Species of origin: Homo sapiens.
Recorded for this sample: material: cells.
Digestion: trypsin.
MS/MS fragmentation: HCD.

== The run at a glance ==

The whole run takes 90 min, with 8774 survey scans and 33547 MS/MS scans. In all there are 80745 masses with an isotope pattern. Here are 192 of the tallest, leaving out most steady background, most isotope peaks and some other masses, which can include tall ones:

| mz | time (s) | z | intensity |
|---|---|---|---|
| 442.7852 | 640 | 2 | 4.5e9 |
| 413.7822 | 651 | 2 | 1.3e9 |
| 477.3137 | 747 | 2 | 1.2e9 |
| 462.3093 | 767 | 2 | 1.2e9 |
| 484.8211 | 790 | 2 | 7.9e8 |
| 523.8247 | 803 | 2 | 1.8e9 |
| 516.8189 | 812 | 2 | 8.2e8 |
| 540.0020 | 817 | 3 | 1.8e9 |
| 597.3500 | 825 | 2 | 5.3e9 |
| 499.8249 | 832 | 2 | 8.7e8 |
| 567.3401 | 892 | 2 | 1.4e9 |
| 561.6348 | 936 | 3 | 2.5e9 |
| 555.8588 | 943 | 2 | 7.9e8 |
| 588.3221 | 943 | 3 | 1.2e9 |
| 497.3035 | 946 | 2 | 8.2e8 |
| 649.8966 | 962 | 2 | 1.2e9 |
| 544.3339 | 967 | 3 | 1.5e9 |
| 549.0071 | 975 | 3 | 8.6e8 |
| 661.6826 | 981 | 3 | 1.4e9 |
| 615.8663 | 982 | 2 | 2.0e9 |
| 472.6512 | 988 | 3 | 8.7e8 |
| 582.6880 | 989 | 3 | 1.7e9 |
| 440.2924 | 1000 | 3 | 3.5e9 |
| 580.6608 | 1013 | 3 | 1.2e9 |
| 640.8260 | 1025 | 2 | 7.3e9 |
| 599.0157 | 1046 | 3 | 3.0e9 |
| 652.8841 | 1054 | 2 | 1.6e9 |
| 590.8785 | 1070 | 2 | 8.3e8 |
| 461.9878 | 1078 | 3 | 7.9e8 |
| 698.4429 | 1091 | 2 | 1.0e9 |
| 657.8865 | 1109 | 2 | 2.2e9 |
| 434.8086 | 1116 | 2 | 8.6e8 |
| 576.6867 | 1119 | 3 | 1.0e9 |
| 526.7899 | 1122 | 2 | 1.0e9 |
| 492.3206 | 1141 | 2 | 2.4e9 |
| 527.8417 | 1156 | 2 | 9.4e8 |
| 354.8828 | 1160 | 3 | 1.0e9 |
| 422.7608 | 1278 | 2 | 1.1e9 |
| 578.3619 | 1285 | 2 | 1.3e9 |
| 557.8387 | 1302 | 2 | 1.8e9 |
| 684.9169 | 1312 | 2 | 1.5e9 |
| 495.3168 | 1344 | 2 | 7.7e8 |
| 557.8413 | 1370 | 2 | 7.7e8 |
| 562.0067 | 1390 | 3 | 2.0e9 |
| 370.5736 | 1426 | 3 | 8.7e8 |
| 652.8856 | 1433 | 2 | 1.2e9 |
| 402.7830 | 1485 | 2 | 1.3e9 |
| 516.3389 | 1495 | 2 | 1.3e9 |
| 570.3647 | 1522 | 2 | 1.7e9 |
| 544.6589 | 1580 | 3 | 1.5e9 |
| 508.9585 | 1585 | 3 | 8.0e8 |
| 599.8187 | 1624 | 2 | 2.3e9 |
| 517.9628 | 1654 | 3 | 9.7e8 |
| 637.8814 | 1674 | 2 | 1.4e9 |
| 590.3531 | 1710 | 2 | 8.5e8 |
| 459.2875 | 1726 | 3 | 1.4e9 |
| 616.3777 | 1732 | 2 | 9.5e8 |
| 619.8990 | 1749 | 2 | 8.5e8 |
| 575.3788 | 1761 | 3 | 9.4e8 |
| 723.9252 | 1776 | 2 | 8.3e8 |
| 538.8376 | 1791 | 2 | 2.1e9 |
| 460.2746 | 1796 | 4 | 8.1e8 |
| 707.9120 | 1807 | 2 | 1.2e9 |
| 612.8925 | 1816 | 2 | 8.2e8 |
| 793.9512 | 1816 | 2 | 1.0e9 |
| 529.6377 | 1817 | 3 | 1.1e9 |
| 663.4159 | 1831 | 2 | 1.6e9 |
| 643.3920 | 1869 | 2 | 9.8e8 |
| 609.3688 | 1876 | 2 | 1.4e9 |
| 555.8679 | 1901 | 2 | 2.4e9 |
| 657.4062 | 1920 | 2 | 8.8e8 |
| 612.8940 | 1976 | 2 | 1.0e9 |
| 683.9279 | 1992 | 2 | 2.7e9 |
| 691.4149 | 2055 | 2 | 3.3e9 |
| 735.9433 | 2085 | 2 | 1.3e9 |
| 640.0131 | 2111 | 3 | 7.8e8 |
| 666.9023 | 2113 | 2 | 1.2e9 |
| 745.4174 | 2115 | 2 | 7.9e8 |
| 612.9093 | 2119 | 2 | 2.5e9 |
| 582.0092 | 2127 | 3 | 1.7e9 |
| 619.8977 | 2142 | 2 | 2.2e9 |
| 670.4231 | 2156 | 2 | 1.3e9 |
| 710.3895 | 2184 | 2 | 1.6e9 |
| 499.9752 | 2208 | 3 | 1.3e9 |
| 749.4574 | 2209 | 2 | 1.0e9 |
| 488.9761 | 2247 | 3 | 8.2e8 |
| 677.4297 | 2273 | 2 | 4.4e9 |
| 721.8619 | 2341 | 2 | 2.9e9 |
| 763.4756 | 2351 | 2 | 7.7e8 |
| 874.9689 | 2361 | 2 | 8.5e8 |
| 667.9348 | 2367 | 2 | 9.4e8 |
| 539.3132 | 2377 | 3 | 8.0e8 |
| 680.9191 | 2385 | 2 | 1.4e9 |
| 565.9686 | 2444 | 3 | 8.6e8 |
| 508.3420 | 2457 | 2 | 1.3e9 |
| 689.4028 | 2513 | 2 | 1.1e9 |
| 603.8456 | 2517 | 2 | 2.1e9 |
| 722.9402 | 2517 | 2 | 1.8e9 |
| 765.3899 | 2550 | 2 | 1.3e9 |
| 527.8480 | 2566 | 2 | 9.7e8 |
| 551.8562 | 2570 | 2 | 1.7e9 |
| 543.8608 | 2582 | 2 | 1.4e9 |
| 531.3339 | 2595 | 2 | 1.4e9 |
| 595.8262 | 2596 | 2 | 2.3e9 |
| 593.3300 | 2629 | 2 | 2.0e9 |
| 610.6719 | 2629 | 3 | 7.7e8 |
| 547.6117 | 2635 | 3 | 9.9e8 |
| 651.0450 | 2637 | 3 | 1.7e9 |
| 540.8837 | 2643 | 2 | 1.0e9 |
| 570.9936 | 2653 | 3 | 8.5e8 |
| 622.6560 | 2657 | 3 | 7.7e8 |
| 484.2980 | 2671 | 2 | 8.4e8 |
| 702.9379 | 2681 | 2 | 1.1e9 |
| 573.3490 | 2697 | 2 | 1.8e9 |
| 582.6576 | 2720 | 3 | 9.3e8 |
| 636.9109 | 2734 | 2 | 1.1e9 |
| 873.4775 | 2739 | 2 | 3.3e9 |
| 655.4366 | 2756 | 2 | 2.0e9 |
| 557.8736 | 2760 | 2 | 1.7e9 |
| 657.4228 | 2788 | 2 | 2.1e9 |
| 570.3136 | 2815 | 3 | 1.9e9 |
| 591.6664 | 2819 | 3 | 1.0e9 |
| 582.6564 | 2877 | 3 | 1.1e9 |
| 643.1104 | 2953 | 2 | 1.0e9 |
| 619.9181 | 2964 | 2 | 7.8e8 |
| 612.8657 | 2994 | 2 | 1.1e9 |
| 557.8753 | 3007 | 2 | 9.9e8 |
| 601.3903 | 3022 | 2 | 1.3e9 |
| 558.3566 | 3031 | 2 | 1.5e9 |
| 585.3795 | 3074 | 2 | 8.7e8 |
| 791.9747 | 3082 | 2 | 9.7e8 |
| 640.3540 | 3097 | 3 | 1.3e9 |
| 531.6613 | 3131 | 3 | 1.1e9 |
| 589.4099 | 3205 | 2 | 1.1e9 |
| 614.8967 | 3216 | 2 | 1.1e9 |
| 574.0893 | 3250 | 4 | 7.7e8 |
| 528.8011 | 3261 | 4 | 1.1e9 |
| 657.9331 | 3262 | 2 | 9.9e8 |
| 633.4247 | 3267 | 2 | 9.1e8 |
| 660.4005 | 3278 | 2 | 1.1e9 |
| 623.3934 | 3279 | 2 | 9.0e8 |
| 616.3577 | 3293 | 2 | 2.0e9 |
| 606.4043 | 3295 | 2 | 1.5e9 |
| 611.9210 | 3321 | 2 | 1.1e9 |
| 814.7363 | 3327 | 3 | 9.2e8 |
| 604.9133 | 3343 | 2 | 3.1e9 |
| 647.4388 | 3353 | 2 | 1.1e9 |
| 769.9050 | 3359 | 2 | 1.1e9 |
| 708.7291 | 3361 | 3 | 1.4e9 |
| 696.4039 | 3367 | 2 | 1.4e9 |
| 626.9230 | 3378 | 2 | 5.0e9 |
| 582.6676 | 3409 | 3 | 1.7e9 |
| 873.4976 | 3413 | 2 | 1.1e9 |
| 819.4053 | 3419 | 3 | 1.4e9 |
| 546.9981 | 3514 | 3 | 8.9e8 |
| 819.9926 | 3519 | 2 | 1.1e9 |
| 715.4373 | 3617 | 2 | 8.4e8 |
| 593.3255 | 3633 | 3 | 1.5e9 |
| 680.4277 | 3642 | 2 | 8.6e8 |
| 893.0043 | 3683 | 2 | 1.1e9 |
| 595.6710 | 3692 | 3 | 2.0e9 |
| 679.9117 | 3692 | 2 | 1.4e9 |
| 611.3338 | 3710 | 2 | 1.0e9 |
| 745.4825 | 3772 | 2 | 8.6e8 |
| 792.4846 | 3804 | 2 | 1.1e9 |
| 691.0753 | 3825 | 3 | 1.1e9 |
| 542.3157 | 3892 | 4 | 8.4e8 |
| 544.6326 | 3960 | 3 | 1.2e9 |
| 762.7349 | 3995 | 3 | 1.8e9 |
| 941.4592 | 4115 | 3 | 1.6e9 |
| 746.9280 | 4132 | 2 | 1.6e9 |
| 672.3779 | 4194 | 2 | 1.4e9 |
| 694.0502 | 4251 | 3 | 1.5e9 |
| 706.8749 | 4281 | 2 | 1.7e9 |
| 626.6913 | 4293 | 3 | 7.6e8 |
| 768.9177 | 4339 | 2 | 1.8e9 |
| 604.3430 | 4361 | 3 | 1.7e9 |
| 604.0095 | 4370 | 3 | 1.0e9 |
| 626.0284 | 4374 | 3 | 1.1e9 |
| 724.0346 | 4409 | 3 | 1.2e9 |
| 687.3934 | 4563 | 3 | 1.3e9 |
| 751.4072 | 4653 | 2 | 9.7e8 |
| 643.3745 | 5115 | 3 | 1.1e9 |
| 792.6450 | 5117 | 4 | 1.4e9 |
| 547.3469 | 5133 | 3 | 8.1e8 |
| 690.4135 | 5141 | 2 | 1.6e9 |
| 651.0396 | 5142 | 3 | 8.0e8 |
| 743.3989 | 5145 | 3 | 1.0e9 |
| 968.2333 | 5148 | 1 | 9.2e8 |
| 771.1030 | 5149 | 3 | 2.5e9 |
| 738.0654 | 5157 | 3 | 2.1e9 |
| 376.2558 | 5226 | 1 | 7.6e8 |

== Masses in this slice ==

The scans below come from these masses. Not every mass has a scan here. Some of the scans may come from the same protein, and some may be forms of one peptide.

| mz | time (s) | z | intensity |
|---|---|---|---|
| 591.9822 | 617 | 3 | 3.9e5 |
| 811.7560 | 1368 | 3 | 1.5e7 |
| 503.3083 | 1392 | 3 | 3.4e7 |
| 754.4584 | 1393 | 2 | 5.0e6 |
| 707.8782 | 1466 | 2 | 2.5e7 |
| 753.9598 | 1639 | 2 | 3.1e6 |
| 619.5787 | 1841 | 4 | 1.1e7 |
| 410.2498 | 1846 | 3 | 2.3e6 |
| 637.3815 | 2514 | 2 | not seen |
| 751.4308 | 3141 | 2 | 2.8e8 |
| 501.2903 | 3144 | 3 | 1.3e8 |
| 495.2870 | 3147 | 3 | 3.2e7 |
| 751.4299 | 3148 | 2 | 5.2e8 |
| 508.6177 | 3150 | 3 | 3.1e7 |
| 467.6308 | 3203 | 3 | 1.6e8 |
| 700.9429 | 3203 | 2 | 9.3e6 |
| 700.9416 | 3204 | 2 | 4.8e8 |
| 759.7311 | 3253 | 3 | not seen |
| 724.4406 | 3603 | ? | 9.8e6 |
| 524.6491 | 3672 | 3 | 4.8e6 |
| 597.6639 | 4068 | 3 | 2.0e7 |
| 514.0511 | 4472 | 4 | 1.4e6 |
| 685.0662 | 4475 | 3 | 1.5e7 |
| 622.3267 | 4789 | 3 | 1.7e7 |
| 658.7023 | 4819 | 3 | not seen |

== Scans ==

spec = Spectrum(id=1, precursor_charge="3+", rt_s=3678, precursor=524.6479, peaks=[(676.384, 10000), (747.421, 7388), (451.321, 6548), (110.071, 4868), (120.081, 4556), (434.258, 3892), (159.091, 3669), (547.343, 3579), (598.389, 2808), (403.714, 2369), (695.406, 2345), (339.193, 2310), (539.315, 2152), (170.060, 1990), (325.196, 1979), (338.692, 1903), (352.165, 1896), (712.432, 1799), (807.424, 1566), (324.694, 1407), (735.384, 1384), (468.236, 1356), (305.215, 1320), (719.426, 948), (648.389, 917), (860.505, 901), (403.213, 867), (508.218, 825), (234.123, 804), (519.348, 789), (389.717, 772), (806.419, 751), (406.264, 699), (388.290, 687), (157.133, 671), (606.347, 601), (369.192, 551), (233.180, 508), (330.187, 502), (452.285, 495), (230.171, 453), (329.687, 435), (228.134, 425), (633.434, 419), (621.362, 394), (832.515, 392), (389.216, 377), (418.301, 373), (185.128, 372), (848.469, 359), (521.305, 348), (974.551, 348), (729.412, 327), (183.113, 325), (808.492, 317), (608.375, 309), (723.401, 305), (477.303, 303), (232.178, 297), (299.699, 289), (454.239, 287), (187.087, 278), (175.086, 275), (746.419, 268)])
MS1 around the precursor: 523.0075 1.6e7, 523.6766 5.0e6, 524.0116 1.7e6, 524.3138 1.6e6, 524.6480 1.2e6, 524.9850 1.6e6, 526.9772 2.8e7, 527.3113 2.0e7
First choice: (tmtpro)-EIEALNFK(tmtpro) (high)
Source protein: Unconventional myosin-Vc (MYO5C, Q9NQX4)
Peak labels:
mz,ion
676.384,b3
747.421,b4
451.321,y1
120.081,immonium F
434.258,b1
547.343,b2
598.389,y2
695.406,y3-NH3
712.432,y3
305.215,intact tag
719.426,a4
648.389,a3
860.505,b5
519.348,a2
406.264,a1
157.133,internal AL-CO
228.134,internal LN
832.515,a5
185.128,internal AL
974.551,b6
729.412,b4-H2O
808.492,y4-NH3
299.699,y2++

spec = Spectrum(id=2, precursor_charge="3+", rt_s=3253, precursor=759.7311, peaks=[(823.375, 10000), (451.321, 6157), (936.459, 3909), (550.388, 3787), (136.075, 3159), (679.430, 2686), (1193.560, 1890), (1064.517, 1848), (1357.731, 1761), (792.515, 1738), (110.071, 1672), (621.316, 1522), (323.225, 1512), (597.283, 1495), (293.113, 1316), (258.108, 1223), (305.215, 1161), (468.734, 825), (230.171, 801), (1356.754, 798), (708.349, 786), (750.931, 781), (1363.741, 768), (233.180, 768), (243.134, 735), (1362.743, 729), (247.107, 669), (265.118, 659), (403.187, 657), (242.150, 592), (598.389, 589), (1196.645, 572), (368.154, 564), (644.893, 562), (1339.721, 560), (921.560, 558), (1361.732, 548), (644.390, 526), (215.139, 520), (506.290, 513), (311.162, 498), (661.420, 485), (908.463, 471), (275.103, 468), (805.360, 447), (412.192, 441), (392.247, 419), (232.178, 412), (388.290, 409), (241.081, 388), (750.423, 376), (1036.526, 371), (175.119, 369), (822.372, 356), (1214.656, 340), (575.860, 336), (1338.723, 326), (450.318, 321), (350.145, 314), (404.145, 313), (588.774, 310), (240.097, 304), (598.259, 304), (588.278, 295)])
First choice: (tmtpro)-SNDSDLQEYELEVK(tmtpro) (high)
Source protein: Fibronectin type III domain-containing protein 3B (FNDC3B, Q53EP0)
Peak labels:
mz,ion
823.375,b5
451.321,y1
936.459,b6
550.388,y2
136.075,immonium Y
679.430,y3
1193.560,b8
1064.517,b7
792.515,y4
621.316,b3
293.113,internal EY
258.108,internal QE
305.215,intact tag
708.349,b4
243.134,internal EL
265.118,internal EY-CO
242.150,internal LQ
1196.645,y7-NH3
921.560,y5
215.139,internal EL-CO
506.290,b2
661.420,y3-H2O
908.463,a6
275.103,internal EY-H2O
805.360,b5-H2O
392.247,b1
1036.526,a7
240.097,internal QE-H2O

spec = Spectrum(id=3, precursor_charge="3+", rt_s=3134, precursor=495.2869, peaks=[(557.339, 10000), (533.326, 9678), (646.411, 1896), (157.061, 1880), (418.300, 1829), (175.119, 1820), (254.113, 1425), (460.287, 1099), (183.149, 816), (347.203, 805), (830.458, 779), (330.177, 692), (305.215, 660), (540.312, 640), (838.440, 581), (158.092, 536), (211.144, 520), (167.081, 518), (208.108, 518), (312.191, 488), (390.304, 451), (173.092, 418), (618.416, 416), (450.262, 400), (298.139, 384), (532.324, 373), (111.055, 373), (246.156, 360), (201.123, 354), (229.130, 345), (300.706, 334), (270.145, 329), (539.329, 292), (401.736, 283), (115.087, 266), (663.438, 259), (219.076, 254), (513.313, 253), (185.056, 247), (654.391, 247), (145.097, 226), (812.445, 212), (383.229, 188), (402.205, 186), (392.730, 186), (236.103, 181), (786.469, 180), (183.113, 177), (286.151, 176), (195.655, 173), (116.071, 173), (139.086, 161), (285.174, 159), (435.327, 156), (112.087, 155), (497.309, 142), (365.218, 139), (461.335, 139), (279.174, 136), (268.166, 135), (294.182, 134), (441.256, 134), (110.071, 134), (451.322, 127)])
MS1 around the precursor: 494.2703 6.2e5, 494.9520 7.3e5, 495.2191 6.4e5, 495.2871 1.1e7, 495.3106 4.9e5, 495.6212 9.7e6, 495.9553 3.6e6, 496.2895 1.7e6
First choice: (tmtpro)-LDIDS(-h2o)PPITAR (low); (tmtpro)-LDID(-h2o)SPPITAR (low)
The doubt is over which residue is modified.
Source protein: Pyruvate kinase PKM (PKM, P14618)
Peak labels (first sequence):
mz,ion
557.339,y5
533.326,b2
646.411,b3
157.061,internal DS(-h2o)-CO
418.300,b1
175.119,y1
460.287,y4
183.149,internal PI-CO
347.203,y3
830.458,b5
330.177,y3-NH3
305.215,intact tag
540.312,y5-NH3
838.440,y8
158.092,y1-NH3
211.144,internal PI
167.081,internal S(-h2o)P
312.191,internal PIT
390.304,a1
173.092,internal TA
618.416,a3
298.139,internal IDS(-h2o)
246.156,y2
229.130,y2-NH3
539.329,y5-H2O
185.056,internal DS(-h2o)
654.391,y6
145.097,internal TA-CO
812.445,b5-H2O
383.229,internal PITA
139.086,internal S(-h2o)P-CO
112.087,immonium R-NH3
279.174,y5++
294.182,internal PIT-H2O

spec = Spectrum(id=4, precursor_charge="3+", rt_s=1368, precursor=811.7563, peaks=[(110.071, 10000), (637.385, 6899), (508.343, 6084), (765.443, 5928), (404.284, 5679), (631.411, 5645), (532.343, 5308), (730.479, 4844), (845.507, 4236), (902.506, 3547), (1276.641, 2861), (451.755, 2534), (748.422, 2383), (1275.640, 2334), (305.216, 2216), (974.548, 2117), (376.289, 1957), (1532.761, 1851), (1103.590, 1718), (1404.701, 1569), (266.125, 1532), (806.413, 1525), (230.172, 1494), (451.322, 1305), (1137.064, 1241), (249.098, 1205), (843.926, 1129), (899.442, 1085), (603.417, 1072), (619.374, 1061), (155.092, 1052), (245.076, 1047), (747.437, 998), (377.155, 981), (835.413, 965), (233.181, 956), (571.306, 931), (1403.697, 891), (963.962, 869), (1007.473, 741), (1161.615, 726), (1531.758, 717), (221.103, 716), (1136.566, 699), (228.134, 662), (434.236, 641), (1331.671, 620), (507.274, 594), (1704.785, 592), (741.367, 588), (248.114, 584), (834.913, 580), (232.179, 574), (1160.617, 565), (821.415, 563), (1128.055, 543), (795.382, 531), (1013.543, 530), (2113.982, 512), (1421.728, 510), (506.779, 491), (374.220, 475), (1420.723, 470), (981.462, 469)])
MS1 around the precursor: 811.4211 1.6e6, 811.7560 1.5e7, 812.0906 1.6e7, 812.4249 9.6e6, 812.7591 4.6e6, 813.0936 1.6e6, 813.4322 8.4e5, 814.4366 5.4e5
First choice: (tmtpro)-VQVVDEEGDQQHQEGK(tmtpro) (high)
Source protein: Transcription factor Sp3 (SP3, Q02447)
Peak labels:
mz,ion
110.071,immonium H
637.385,y3
508.343,y2
765.443,y4
404.284,b1
631.411,b3
532.343,b2
730.479,b4
845.507,b5
902.506,y5
1276.641,b9 isotope
451.755,y5++
748.422,y4-NH3
1275.640,b9
305.216,intact tag
974.548,b6
376.289,a1
1103.590,b7
266.125,internal QH
451.322,y1
603.417,a3
619.374,y3-H2O
245.076,internal DE
747.437,y4-H2O
835.413,b12++ isotope
571.306,y7-NH3++
1403.697,b10
1161.615,b8 isotope
1531.758,b11
228.134,internal QV
507.274,y6-NH3++
834.913,b12++
1160.617,b8
1013.543,y6-NH3
506.779,y6-H2O++
374.220,y4-H2O++

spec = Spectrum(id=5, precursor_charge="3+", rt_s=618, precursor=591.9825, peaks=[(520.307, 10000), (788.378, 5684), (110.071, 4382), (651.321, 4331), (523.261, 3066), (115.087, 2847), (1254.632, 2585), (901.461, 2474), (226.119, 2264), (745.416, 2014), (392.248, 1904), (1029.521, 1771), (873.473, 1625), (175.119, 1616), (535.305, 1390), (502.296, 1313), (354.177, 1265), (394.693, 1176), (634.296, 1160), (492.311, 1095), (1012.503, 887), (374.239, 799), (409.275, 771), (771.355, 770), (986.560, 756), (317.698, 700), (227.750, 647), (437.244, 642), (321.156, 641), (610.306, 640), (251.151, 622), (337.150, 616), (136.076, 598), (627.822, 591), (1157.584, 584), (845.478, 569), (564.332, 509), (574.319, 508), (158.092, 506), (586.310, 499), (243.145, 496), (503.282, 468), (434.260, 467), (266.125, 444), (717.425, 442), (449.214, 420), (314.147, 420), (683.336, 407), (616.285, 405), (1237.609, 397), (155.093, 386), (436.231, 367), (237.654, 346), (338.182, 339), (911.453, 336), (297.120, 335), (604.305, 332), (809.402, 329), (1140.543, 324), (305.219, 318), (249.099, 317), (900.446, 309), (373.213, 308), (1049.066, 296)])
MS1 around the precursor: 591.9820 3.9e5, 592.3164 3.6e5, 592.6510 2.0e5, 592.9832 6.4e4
First choice: (tmtpro)-SQPQQLHQGQYR (high)
Source protein: Tudor domain-containing protein 3 (TDRD3, Q9H7E2)
Peak labels:
mz,ion
520.307,b2
788.378,y6
110.071,immonium H
651.321,y5
523.261,y4
1254.632,y10
901.461,y7
226.119,internal QP
745.416,b4
392.248,b1
1029.521,y8
873.473,b5
175.119,y1
502.296,b2-H2O
354.177,internal QPQ
394.693,y6++
634.296,y5-NH3
492.311,a2
1012.503,y8-NH3
771.355,y6-NH3
986.560,b6
321.156,y2-NH3
251.151,internal LH
136.076,immonium Y
627.822,y10++
1157.584,y9
845.478,a5
158.092,y1-NH3
586.310,p-NH3+++
503.282,b2-NH3
266.125,internal HQ
717.425,a4
449.214,y3-NH3
314.147,internal QGQ
683.336,y11-NH3++
1237.609,y10-NH3
436.231,internal LHQG
338.182,y2
1140.543,y9-NH3

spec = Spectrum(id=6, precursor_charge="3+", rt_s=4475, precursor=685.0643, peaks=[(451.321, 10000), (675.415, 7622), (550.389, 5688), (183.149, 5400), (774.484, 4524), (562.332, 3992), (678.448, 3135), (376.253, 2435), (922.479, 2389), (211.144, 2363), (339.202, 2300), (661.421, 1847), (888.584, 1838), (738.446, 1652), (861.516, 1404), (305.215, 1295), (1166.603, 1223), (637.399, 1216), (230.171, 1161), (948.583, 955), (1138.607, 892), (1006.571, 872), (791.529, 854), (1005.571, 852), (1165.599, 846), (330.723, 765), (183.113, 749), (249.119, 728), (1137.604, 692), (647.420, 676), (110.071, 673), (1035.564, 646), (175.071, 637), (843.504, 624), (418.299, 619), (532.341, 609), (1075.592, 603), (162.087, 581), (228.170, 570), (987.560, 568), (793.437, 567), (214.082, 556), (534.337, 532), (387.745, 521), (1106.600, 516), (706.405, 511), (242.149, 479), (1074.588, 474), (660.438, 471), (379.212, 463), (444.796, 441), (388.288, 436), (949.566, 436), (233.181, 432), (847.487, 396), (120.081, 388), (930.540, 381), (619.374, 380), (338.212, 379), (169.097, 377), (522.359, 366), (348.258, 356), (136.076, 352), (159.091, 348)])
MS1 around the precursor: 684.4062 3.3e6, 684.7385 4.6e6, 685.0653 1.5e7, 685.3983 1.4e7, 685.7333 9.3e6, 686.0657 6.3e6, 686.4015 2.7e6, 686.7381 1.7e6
First choice: (tmtpro)-AWLVSSGC(cam)PLQVK(tmtpro) (high)
Source protein: SURP and G-patch domain-containing protein 2 (SUGP2, Q8IX01)
Peak labels:
mz,ion
451.321,y1
675.415,b3
550.389,y2
183.149,internal PL-CO
774.484,b4
562.332,b2
678.448,y3
376.253,b1
211.144,internal PL
339.202,internal PLQ
661.421,y3-NH3
888.584,y5
861.516,b5
305.215,intact tag
1166.603,b8 isotope
1138.607,a8 isotope
1006.571,b7 isotope
791.529,y4
1005.571,b7
1165.599,b8
1137.604,a8
647.420,a3
175.071,internal SS
843.504,b5-H2O
987.560,b7-H2O
534.337,a2
242.149,internal LQ
660.438,y3-H2O
444.796,y5++
930.540,b6-H2O
348.258,a1
159.091,immonium W

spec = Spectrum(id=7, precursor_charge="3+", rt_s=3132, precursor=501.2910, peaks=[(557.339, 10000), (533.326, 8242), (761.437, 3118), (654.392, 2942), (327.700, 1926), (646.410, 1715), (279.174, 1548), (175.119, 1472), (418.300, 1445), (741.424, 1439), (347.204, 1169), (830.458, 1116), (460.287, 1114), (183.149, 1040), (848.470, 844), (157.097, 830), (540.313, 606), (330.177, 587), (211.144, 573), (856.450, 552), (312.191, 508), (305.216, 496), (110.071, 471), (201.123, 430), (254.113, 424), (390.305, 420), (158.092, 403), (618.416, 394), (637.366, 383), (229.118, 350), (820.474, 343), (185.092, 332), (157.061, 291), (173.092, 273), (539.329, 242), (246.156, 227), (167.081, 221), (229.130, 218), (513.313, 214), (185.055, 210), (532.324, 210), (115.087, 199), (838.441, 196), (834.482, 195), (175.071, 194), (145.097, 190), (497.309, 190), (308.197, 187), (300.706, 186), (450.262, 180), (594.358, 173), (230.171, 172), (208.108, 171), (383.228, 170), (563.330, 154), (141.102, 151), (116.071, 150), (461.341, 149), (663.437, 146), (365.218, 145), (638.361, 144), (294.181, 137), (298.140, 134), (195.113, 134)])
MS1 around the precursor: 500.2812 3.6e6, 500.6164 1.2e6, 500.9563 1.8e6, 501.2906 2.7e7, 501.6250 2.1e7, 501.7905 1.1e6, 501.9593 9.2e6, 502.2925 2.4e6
First choice: (tmtpro)-LDIDSPPITAR (high)
Source protein: Pyruvate kinase PKM (PKM, P14618)
Peak labels:
mz,ion
557.339,y5
533.326,b2
761.437,b4
654.392,y6
327.700,y6++
646.410,b3
279.174,y5++
175.119,y1
418.300,b1
741.424,y7
347.204,y3
830.458,b5-H2O
460.287,y4
183.149,internal PI-CO
848.470,b5
157.097,internal SP-CO
540.313,y5-NH3
330.177,y3-NH3
211.144,internal PI
856.450,y8
312.191,internal PIT
305.216,intact tag
201.123,internal DI-CO
390.305,a1
158.092,y1-NH3
618.416,a3
637.366,y6-NH3
229.118,internal DI
820.474,a5
185.092,internal SP
173.092,internal TA
539.329,y5-H2O
246.156,y2
167.081,internal SP-H2O
229.130,y2-NH3
838.441,y8-H2O
145.097,internal TA-CO
308.197,internal PPI
383.228,internal PITA
294.181,internal PIT-H2O
195.113,internal PP

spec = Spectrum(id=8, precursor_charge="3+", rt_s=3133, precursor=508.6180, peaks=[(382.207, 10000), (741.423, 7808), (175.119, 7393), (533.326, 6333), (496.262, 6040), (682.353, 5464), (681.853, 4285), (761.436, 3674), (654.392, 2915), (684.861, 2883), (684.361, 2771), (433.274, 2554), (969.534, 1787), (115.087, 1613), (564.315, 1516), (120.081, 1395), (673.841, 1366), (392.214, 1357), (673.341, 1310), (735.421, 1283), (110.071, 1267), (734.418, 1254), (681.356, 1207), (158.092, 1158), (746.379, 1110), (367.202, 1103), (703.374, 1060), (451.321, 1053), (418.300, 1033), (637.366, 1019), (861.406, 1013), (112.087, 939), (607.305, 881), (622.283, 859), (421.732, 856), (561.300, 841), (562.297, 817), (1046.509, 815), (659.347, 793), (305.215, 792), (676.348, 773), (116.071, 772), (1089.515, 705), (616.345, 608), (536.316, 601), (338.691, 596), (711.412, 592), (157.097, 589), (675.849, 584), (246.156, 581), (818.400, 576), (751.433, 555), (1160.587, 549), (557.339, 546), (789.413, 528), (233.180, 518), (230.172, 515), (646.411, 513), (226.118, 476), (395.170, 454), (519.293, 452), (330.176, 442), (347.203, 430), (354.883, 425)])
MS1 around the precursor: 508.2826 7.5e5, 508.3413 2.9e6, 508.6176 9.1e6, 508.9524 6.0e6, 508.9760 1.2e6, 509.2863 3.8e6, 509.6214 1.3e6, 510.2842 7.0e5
Relative to scan 7, this peptide measures about 21.98 Da heavier. Recurring here: that scan's b2, b3, y1, y2, y3, y5, y6 and y7.
First choice: (tmtpro)-LDIDSPPITAR plus a sodium ion in place of a proton (+21.982 Da), site not determined (fairly high)
Source protein: Pyruvate kinase PKM (PKM, P14618)
Peak labels:
mz,ion
741.423,y7
175.119,y1
533.326,b2
496.262,y9++
654.392,y6
158.092,y1-NH3
418.300,b1
637.366,y6-NH3
861.406,y8-NH3
112.087,immonium R-NH3
305.215,intact tag
1089.515,y10-NH3
246.156,y2
557.339,y5
646.411,b3
330.176,y3-NH3
347.203,y3

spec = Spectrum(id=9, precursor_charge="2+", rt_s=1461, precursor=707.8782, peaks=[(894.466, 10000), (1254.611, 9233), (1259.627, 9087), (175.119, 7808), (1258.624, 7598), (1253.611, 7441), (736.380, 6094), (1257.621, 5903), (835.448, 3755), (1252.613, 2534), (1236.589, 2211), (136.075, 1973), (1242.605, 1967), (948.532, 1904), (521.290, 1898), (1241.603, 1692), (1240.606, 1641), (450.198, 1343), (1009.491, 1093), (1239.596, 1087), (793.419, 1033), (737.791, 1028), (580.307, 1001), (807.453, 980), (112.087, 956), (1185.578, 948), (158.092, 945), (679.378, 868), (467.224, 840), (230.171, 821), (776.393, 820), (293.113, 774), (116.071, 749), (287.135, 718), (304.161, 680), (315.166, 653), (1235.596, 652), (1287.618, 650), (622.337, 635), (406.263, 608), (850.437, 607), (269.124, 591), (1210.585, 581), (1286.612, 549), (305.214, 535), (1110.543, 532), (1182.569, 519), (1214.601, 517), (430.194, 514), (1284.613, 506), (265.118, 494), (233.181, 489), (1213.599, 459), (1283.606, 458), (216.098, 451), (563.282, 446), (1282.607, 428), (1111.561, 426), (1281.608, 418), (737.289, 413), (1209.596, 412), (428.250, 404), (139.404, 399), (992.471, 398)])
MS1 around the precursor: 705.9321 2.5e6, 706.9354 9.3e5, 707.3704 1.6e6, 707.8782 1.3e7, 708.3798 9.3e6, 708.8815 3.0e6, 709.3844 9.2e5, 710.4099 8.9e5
First choice: (tmtpro)-TDTNVLYER (high)
Source protein: Adenylate kinase isoenzyme 6 (AK6, Q9Y3D8)
Peak labels:
mz,ion
894.466,y7
175.119,y1
736.380,b4
835.448,b5
136.075,immonium Y
948.532,b6
521.290,b2
450.198,y3-NH3
1009.491,y8
793.419,y6
580.307,y4
807.453,a5
112.087,immonium R-NH3
158.092,y1-NH3
679.378,y5
467.224,y3
776.393,y6-NH3
287.135,y2-NH3
304.161,y2
315.166,internal TNV
622.337,b3
406.263,b1
305.214,intact tag
430.194,internal DTNV
563.282,y4-NH3
428.250,internal TNVL
992.471,y8-NH3

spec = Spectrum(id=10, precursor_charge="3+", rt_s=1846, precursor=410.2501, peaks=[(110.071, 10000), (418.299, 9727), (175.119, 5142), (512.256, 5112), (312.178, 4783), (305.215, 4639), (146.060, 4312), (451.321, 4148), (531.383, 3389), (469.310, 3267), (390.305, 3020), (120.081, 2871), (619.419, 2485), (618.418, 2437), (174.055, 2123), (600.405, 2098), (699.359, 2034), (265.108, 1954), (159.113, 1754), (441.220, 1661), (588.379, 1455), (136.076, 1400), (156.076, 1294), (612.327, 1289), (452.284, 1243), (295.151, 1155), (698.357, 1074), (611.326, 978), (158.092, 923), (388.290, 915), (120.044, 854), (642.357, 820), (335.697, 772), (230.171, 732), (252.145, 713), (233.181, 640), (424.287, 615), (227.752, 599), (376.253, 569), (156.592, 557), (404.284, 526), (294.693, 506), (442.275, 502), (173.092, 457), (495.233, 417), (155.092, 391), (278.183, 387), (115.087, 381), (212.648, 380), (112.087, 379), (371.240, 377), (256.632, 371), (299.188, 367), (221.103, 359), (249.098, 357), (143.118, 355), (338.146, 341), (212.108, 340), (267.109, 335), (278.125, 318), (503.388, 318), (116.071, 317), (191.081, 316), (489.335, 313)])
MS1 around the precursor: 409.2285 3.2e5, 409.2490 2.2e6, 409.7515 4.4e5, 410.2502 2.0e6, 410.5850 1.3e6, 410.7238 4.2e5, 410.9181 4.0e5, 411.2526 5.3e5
First choice: (tmtpro)-LLSVAEHR (high)
Source protein: Malignant fibrous histiocytoma-amplified sequence 1 (MFHAS1, Q9Y4C4)
Peak labels:
mz,ion
110.071,immonium H
418.299,b1
175.119,y1
512.256,y4
312.178,y2
305.215,intact tag
531.383,b2
390.305,a1
618.418,b3
600.405,b3-H2O
441.220,y3
295.151,y2-NH3
698.357,y6
611.326,y5
158.092,y1-NH3
156.592,y2++
495.233,y4-NH3
112.087,immonium R-NH3
256.632,y4++
249.098,internal EH-H2O
338.146,internal AEH
212.108,y3-H2O++
267.109,internal EH
503.388,a2

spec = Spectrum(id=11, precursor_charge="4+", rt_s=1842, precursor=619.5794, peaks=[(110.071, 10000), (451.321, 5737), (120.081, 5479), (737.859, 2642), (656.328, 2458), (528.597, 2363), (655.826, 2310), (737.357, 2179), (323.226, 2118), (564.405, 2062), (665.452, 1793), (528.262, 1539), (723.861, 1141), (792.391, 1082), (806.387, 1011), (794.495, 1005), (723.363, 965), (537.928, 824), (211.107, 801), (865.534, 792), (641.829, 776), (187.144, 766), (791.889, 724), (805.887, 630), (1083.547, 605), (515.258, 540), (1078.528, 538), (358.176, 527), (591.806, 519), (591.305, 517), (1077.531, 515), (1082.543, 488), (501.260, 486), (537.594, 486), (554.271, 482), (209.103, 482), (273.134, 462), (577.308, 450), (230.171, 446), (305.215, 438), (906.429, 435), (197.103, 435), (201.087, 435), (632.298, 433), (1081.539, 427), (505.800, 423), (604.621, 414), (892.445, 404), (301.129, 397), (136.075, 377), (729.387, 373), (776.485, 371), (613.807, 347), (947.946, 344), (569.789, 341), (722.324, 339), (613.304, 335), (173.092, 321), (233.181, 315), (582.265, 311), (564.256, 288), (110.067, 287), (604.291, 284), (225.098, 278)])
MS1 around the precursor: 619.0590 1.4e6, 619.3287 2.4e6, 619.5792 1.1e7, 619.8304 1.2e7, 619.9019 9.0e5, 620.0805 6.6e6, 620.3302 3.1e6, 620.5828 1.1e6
First choice: (tmtpro)-LN(-nh3)FSHGTHEYHAETIK(tmtpro) (medium)
Source protein: Pyruvate kinase PKM (PKM, P14618), if the peptide is right
Peak labels:
mz,ion
110.071,immonium H
451.321,y1
120.081,immonium F
737.859,b10++ isotope
656.328,b9++ isotope
655.826,b9++
737.357,b10++
564.405,y2
665.452,y3
806.387,b11++ isotope
794.495,y4
537.928,b11+++ isotope
865.534,y5
805.887,b11++
515.258,y15++++
591.806,b8++ isotope
591.305,b8++
537.594,b11+++
209.103,internal HA
273.134,internal YH-CO
305.215,intact tag
197.103,internal SH-CO
201.087,internal AE
604.621,b13+++ isotope
301.129,internal YH
136.075,immonium Y
776.485,y4-H2O
947.946,b14-NH3++
173.092,internal AE-CO
604.291,b13+++
225.098,internal SH

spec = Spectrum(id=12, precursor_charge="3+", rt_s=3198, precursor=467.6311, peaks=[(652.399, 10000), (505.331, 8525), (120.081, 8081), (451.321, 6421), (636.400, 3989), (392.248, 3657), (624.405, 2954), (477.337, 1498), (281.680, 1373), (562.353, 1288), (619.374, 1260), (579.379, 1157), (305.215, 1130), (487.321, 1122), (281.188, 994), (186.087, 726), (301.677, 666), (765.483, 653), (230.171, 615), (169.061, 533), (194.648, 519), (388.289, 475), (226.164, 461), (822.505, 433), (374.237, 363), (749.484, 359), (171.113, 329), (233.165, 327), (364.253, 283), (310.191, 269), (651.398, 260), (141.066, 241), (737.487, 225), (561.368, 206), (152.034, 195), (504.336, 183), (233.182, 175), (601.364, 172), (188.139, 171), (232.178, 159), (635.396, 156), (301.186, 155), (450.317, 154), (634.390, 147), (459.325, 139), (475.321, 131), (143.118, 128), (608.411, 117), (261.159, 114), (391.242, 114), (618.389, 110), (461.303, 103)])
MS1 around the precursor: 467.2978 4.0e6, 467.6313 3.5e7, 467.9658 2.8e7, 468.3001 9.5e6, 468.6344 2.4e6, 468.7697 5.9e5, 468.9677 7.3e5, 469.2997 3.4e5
First choice: (tmtpro)-SLFLGQK(tmtpro) (high)
Source protein: Core histone macro-H2A.1 (MACROH2A1, O75367)
Peak labels:
mz,ion
652.399,b3
505.331,b2
120.081,immonium F
451.321,y1
636.400,y3
392.248,b1
624.405,a3
477.337,a2
281.680,y2-NH3++
562.353,y2-NH3
619.374,y3-NH3
579.379,y2
305.215,intact tag
487.321,b2-H2O
186.087,internal GQ
765.483,b4
226.164,y1++
822.505,b5
749.484,y4
171.113,internal LG
233.165,internal LF-CO
364.253,a1
310.191,y3-NH3++
737.487,a4
561.368,y2-H2O
634.390,b3-H2O
143.118,internal LG-CO
261.159,internal LF
618.389,y3-H2O

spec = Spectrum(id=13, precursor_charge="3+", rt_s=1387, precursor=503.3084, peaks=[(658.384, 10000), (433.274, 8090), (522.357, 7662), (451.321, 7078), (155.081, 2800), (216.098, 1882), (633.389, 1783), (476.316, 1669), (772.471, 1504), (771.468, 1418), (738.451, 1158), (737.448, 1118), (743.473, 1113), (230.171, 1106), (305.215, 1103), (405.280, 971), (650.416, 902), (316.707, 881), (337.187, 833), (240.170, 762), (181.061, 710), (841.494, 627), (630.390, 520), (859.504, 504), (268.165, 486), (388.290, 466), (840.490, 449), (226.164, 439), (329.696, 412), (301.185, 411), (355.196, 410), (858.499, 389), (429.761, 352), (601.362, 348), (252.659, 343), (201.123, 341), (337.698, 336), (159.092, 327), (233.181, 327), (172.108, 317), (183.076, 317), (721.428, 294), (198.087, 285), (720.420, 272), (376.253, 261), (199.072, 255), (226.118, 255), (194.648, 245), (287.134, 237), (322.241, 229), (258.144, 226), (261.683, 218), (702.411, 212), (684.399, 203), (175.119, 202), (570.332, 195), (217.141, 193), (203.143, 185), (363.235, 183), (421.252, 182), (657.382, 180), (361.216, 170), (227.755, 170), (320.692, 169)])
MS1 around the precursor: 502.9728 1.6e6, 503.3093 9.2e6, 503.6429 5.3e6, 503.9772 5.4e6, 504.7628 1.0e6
First choice: (tmtpro)-QAPGLSQAK(tmtpro) (high)
Source protein: SURP and G-patch domain-containing protein 2 (SUGP2, Q8IX01)
Peak labels:
mz,ion
658.384,b4
433.274,b1
522.357,y2
451.321,y1
155.081,internal PG
216.098,internal SQ
633.389,y3-NH3
476.316,a2
771.468,b5
737.448,y4
743.473,a5
305.215,intact tag
405.280,a1
650.416,y3
630.390,a4
268.165,internal PGL
840.490,b6-H2O
226.164,y1++
355.196,internal PGLS
858.499,b6
601.362,b3
201.123,internal LS
198.087,internal SQ-H2O
720.420,y4-NH3
226.118,internal APG
287.134,internal SQA
258.144,internal GLS
261.683,y2++

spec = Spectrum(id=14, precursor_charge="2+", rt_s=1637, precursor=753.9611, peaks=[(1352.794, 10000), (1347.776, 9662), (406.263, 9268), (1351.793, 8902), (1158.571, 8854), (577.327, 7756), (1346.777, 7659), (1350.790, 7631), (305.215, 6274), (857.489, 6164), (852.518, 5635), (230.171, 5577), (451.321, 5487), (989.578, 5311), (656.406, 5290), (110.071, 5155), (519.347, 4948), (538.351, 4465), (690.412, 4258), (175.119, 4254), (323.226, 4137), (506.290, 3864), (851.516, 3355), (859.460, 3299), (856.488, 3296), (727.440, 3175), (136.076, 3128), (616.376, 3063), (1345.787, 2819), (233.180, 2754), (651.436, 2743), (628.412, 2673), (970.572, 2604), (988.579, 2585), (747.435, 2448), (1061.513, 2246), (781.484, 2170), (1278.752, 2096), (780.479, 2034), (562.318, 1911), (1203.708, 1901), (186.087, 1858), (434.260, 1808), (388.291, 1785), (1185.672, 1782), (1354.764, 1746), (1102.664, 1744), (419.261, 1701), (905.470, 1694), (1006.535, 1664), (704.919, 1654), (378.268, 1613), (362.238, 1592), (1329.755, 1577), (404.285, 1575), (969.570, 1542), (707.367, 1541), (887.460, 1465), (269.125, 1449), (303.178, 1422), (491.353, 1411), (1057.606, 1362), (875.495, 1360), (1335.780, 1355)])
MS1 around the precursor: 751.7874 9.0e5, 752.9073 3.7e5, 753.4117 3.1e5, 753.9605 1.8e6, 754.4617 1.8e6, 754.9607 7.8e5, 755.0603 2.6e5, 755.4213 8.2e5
First choice: (tmtpro)-TIHAELSK(tmtpro) (high)
Source protein: Peptidyl-prolyl cis-trans isomerase FKBP8 (FKBP8, Q14318)
Peak labels:
mz,ion
406.263,b1
305.215,intact tag
451.321,y1
656.406,b3
110.071,immonium H
519.347,b2
538.351,y2
851.516,y5
856.488,b5
727.440,b4
651.436,y3
628.412,a3
970.572,y6-H2O
988.579,y6
780.479,y4
378.268,a1
969.570,b6
491.353,a2

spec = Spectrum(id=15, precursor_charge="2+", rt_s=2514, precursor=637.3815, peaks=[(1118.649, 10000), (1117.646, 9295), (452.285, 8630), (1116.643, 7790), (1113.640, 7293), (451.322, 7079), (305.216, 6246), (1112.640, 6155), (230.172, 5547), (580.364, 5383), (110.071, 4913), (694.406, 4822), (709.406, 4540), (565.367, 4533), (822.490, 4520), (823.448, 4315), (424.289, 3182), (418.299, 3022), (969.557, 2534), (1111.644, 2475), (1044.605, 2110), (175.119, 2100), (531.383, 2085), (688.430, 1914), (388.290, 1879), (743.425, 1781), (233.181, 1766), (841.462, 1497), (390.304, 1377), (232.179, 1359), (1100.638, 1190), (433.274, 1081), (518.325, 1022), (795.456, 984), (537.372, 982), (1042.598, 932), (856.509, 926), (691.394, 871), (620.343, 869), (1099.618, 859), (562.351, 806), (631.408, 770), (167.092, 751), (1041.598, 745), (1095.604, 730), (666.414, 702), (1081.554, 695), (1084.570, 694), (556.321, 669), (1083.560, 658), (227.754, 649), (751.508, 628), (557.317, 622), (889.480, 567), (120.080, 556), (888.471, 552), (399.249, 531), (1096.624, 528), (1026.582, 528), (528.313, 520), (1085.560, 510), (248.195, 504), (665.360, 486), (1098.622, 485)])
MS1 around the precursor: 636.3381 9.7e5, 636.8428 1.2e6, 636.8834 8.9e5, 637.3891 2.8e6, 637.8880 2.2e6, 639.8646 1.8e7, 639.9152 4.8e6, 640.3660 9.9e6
First choice: no peptide assigned

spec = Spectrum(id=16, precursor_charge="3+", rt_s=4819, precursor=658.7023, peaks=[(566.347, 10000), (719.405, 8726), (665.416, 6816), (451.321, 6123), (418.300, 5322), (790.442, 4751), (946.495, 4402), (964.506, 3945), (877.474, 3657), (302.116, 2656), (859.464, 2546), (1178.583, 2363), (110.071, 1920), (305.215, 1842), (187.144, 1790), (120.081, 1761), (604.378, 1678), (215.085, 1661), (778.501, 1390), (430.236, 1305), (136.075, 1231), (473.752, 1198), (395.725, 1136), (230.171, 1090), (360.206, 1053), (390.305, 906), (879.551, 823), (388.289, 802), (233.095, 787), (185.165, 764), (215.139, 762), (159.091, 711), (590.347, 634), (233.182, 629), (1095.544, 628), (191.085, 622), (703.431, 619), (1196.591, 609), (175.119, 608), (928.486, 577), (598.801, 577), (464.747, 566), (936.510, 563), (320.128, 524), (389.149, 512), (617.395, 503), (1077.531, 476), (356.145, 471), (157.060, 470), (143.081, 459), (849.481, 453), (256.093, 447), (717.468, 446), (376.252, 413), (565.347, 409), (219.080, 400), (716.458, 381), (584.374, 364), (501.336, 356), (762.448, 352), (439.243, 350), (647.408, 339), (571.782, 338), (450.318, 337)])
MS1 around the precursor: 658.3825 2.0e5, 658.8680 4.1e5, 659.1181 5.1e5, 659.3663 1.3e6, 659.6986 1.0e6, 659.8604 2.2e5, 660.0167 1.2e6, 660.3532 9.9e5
First choice: (tmtpro)-IWDASSMTLVDK(tmtpro) (high)
Source protein: Protein NEDD1 (NEDD1, Q8NHV4)
Peak labels:
mz,ion
566.347,y2
719.405,b3
665.416,y3
451.321,y1
418.300,b1
790.442,b4
946.495,b6-H2O
964.506,b6
877.474,b5
302.116,internal WD
859.464,b5-H2O
1178.583,b8-H2O
305.215,intact tag
187.144,internal TL-CO
604.378,b2
215.085,internal MT-H2O
778.501,y4
390.305,a1
879.551,y5
233.095,internal MT
215.139,internal TL
159.091,immonium W
1095.544,b7
191.085,internal SM-CO
1196.591,b8
936.510,a6
320.128,internal SMT
1077.531,b7-H2O
849.481,a5
219.080,internal SM
762.448,a4
647.408,y3-H2O

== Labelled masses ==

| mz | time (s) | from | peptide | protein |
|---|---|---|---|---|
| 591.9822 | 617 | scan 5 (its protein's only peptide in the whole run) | (tmtpro)-SQPQQLHQGQYR | TDRD3 (rests on one peptide) |
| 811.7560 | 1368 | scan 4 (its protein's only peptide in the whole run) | (tmtpro)-VQVVDEEGDQQHQEGK(tmtpro) | SP3 (rests on one peptide) |
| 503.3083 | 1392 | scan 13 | (tmtpro)-QAPGLSQAK(tmtpro) | SUGP2 |
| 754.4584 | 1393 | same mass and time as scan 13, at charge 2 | (tmtpro)-QAPGLSQAK(tmtpro) | SUGP2 |
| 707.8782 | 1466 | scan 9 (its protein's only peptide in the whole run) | (tmtpro)-TDTNVLYER | AK6 (rests on one peptide) |
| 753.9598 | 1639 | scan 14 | (tmtpro)-TIHAELSK(tmtpro) | FKBP8 |
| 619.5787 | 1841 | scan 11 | (tmtpro)-LN(-nh3)FSHGTHEYHAETIK(tmtpro) (uncertain) | PKM, if the peptide is right |
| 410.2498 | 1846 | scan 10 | (tmtpro)-LLSVAEHR | MFHAS1 |
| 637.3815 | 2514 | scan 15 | not assigned | - |
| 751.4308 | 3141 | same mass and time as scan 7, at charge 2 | (tmtpro)-LDIDSPPITAR | PKM |
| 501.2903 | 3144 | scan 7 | (tmtpro)-LDIDSPPITAR | PKM |
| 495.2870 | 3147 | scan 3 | (tmtpro)-LDIDS(-h2o)PPITAR (site uncertain) | PKM |
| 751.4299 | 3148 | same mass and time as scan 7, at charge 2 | (tmtpro)-LDIDSPPITAR | PKM |
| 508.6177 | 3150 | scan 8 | (tmtpro)-LDIDSPPITAR, carrying a sodium ion in place of a proton (+21.982 Da) at an undetermined site | PKM |
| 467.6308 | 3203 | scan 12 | (tmtpro)-SLFLGQK(tmtpro) | MACROH2A1 |
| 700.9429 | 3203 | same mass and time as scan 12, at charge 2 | (tmtpro)-SLFLGQK(tmtpro) | MACROH2A1 |
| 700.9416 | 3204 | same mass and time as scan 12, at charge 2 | (tmtpro)-SLFLGQK(tmtpro) | MACROH2A1 |
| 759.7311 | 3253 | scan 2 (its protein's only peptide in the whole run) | (tmtpro)-SNDSDLQEYELEVK(tmtpro) | FNDC3B (rests on one peptide) |
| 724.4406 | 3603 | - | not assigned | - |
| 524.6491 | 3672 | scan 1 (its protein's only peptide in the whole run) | (tmtpro)-EIEALNFK(tmtpro) | MYO5C (rests on one peptide) |
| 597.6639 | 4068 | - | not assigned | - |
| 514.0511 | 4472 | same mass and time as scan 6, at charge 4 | (tmtpro)-AWLVSSGC(cam)PLQVK(tmtpro) | SUGP2 |
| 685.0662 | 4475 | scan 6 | (tmtpro)-AWLVSSGC(cam)PLQVK(tmtpro) | SUGP2 |
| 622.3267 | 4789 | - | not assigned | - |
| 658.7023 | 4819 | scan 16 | (tmtpro)-IWDASSMTLVDK(tmtpro) | NEDD1 |

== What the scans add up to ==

- Scans 6 and 13: 2 peptides of SURP and G-patch domain-containing protein 2 (SUGP2, Q8IX01). These scans cover residues 533-545 and 716-724 of its 1082 residues.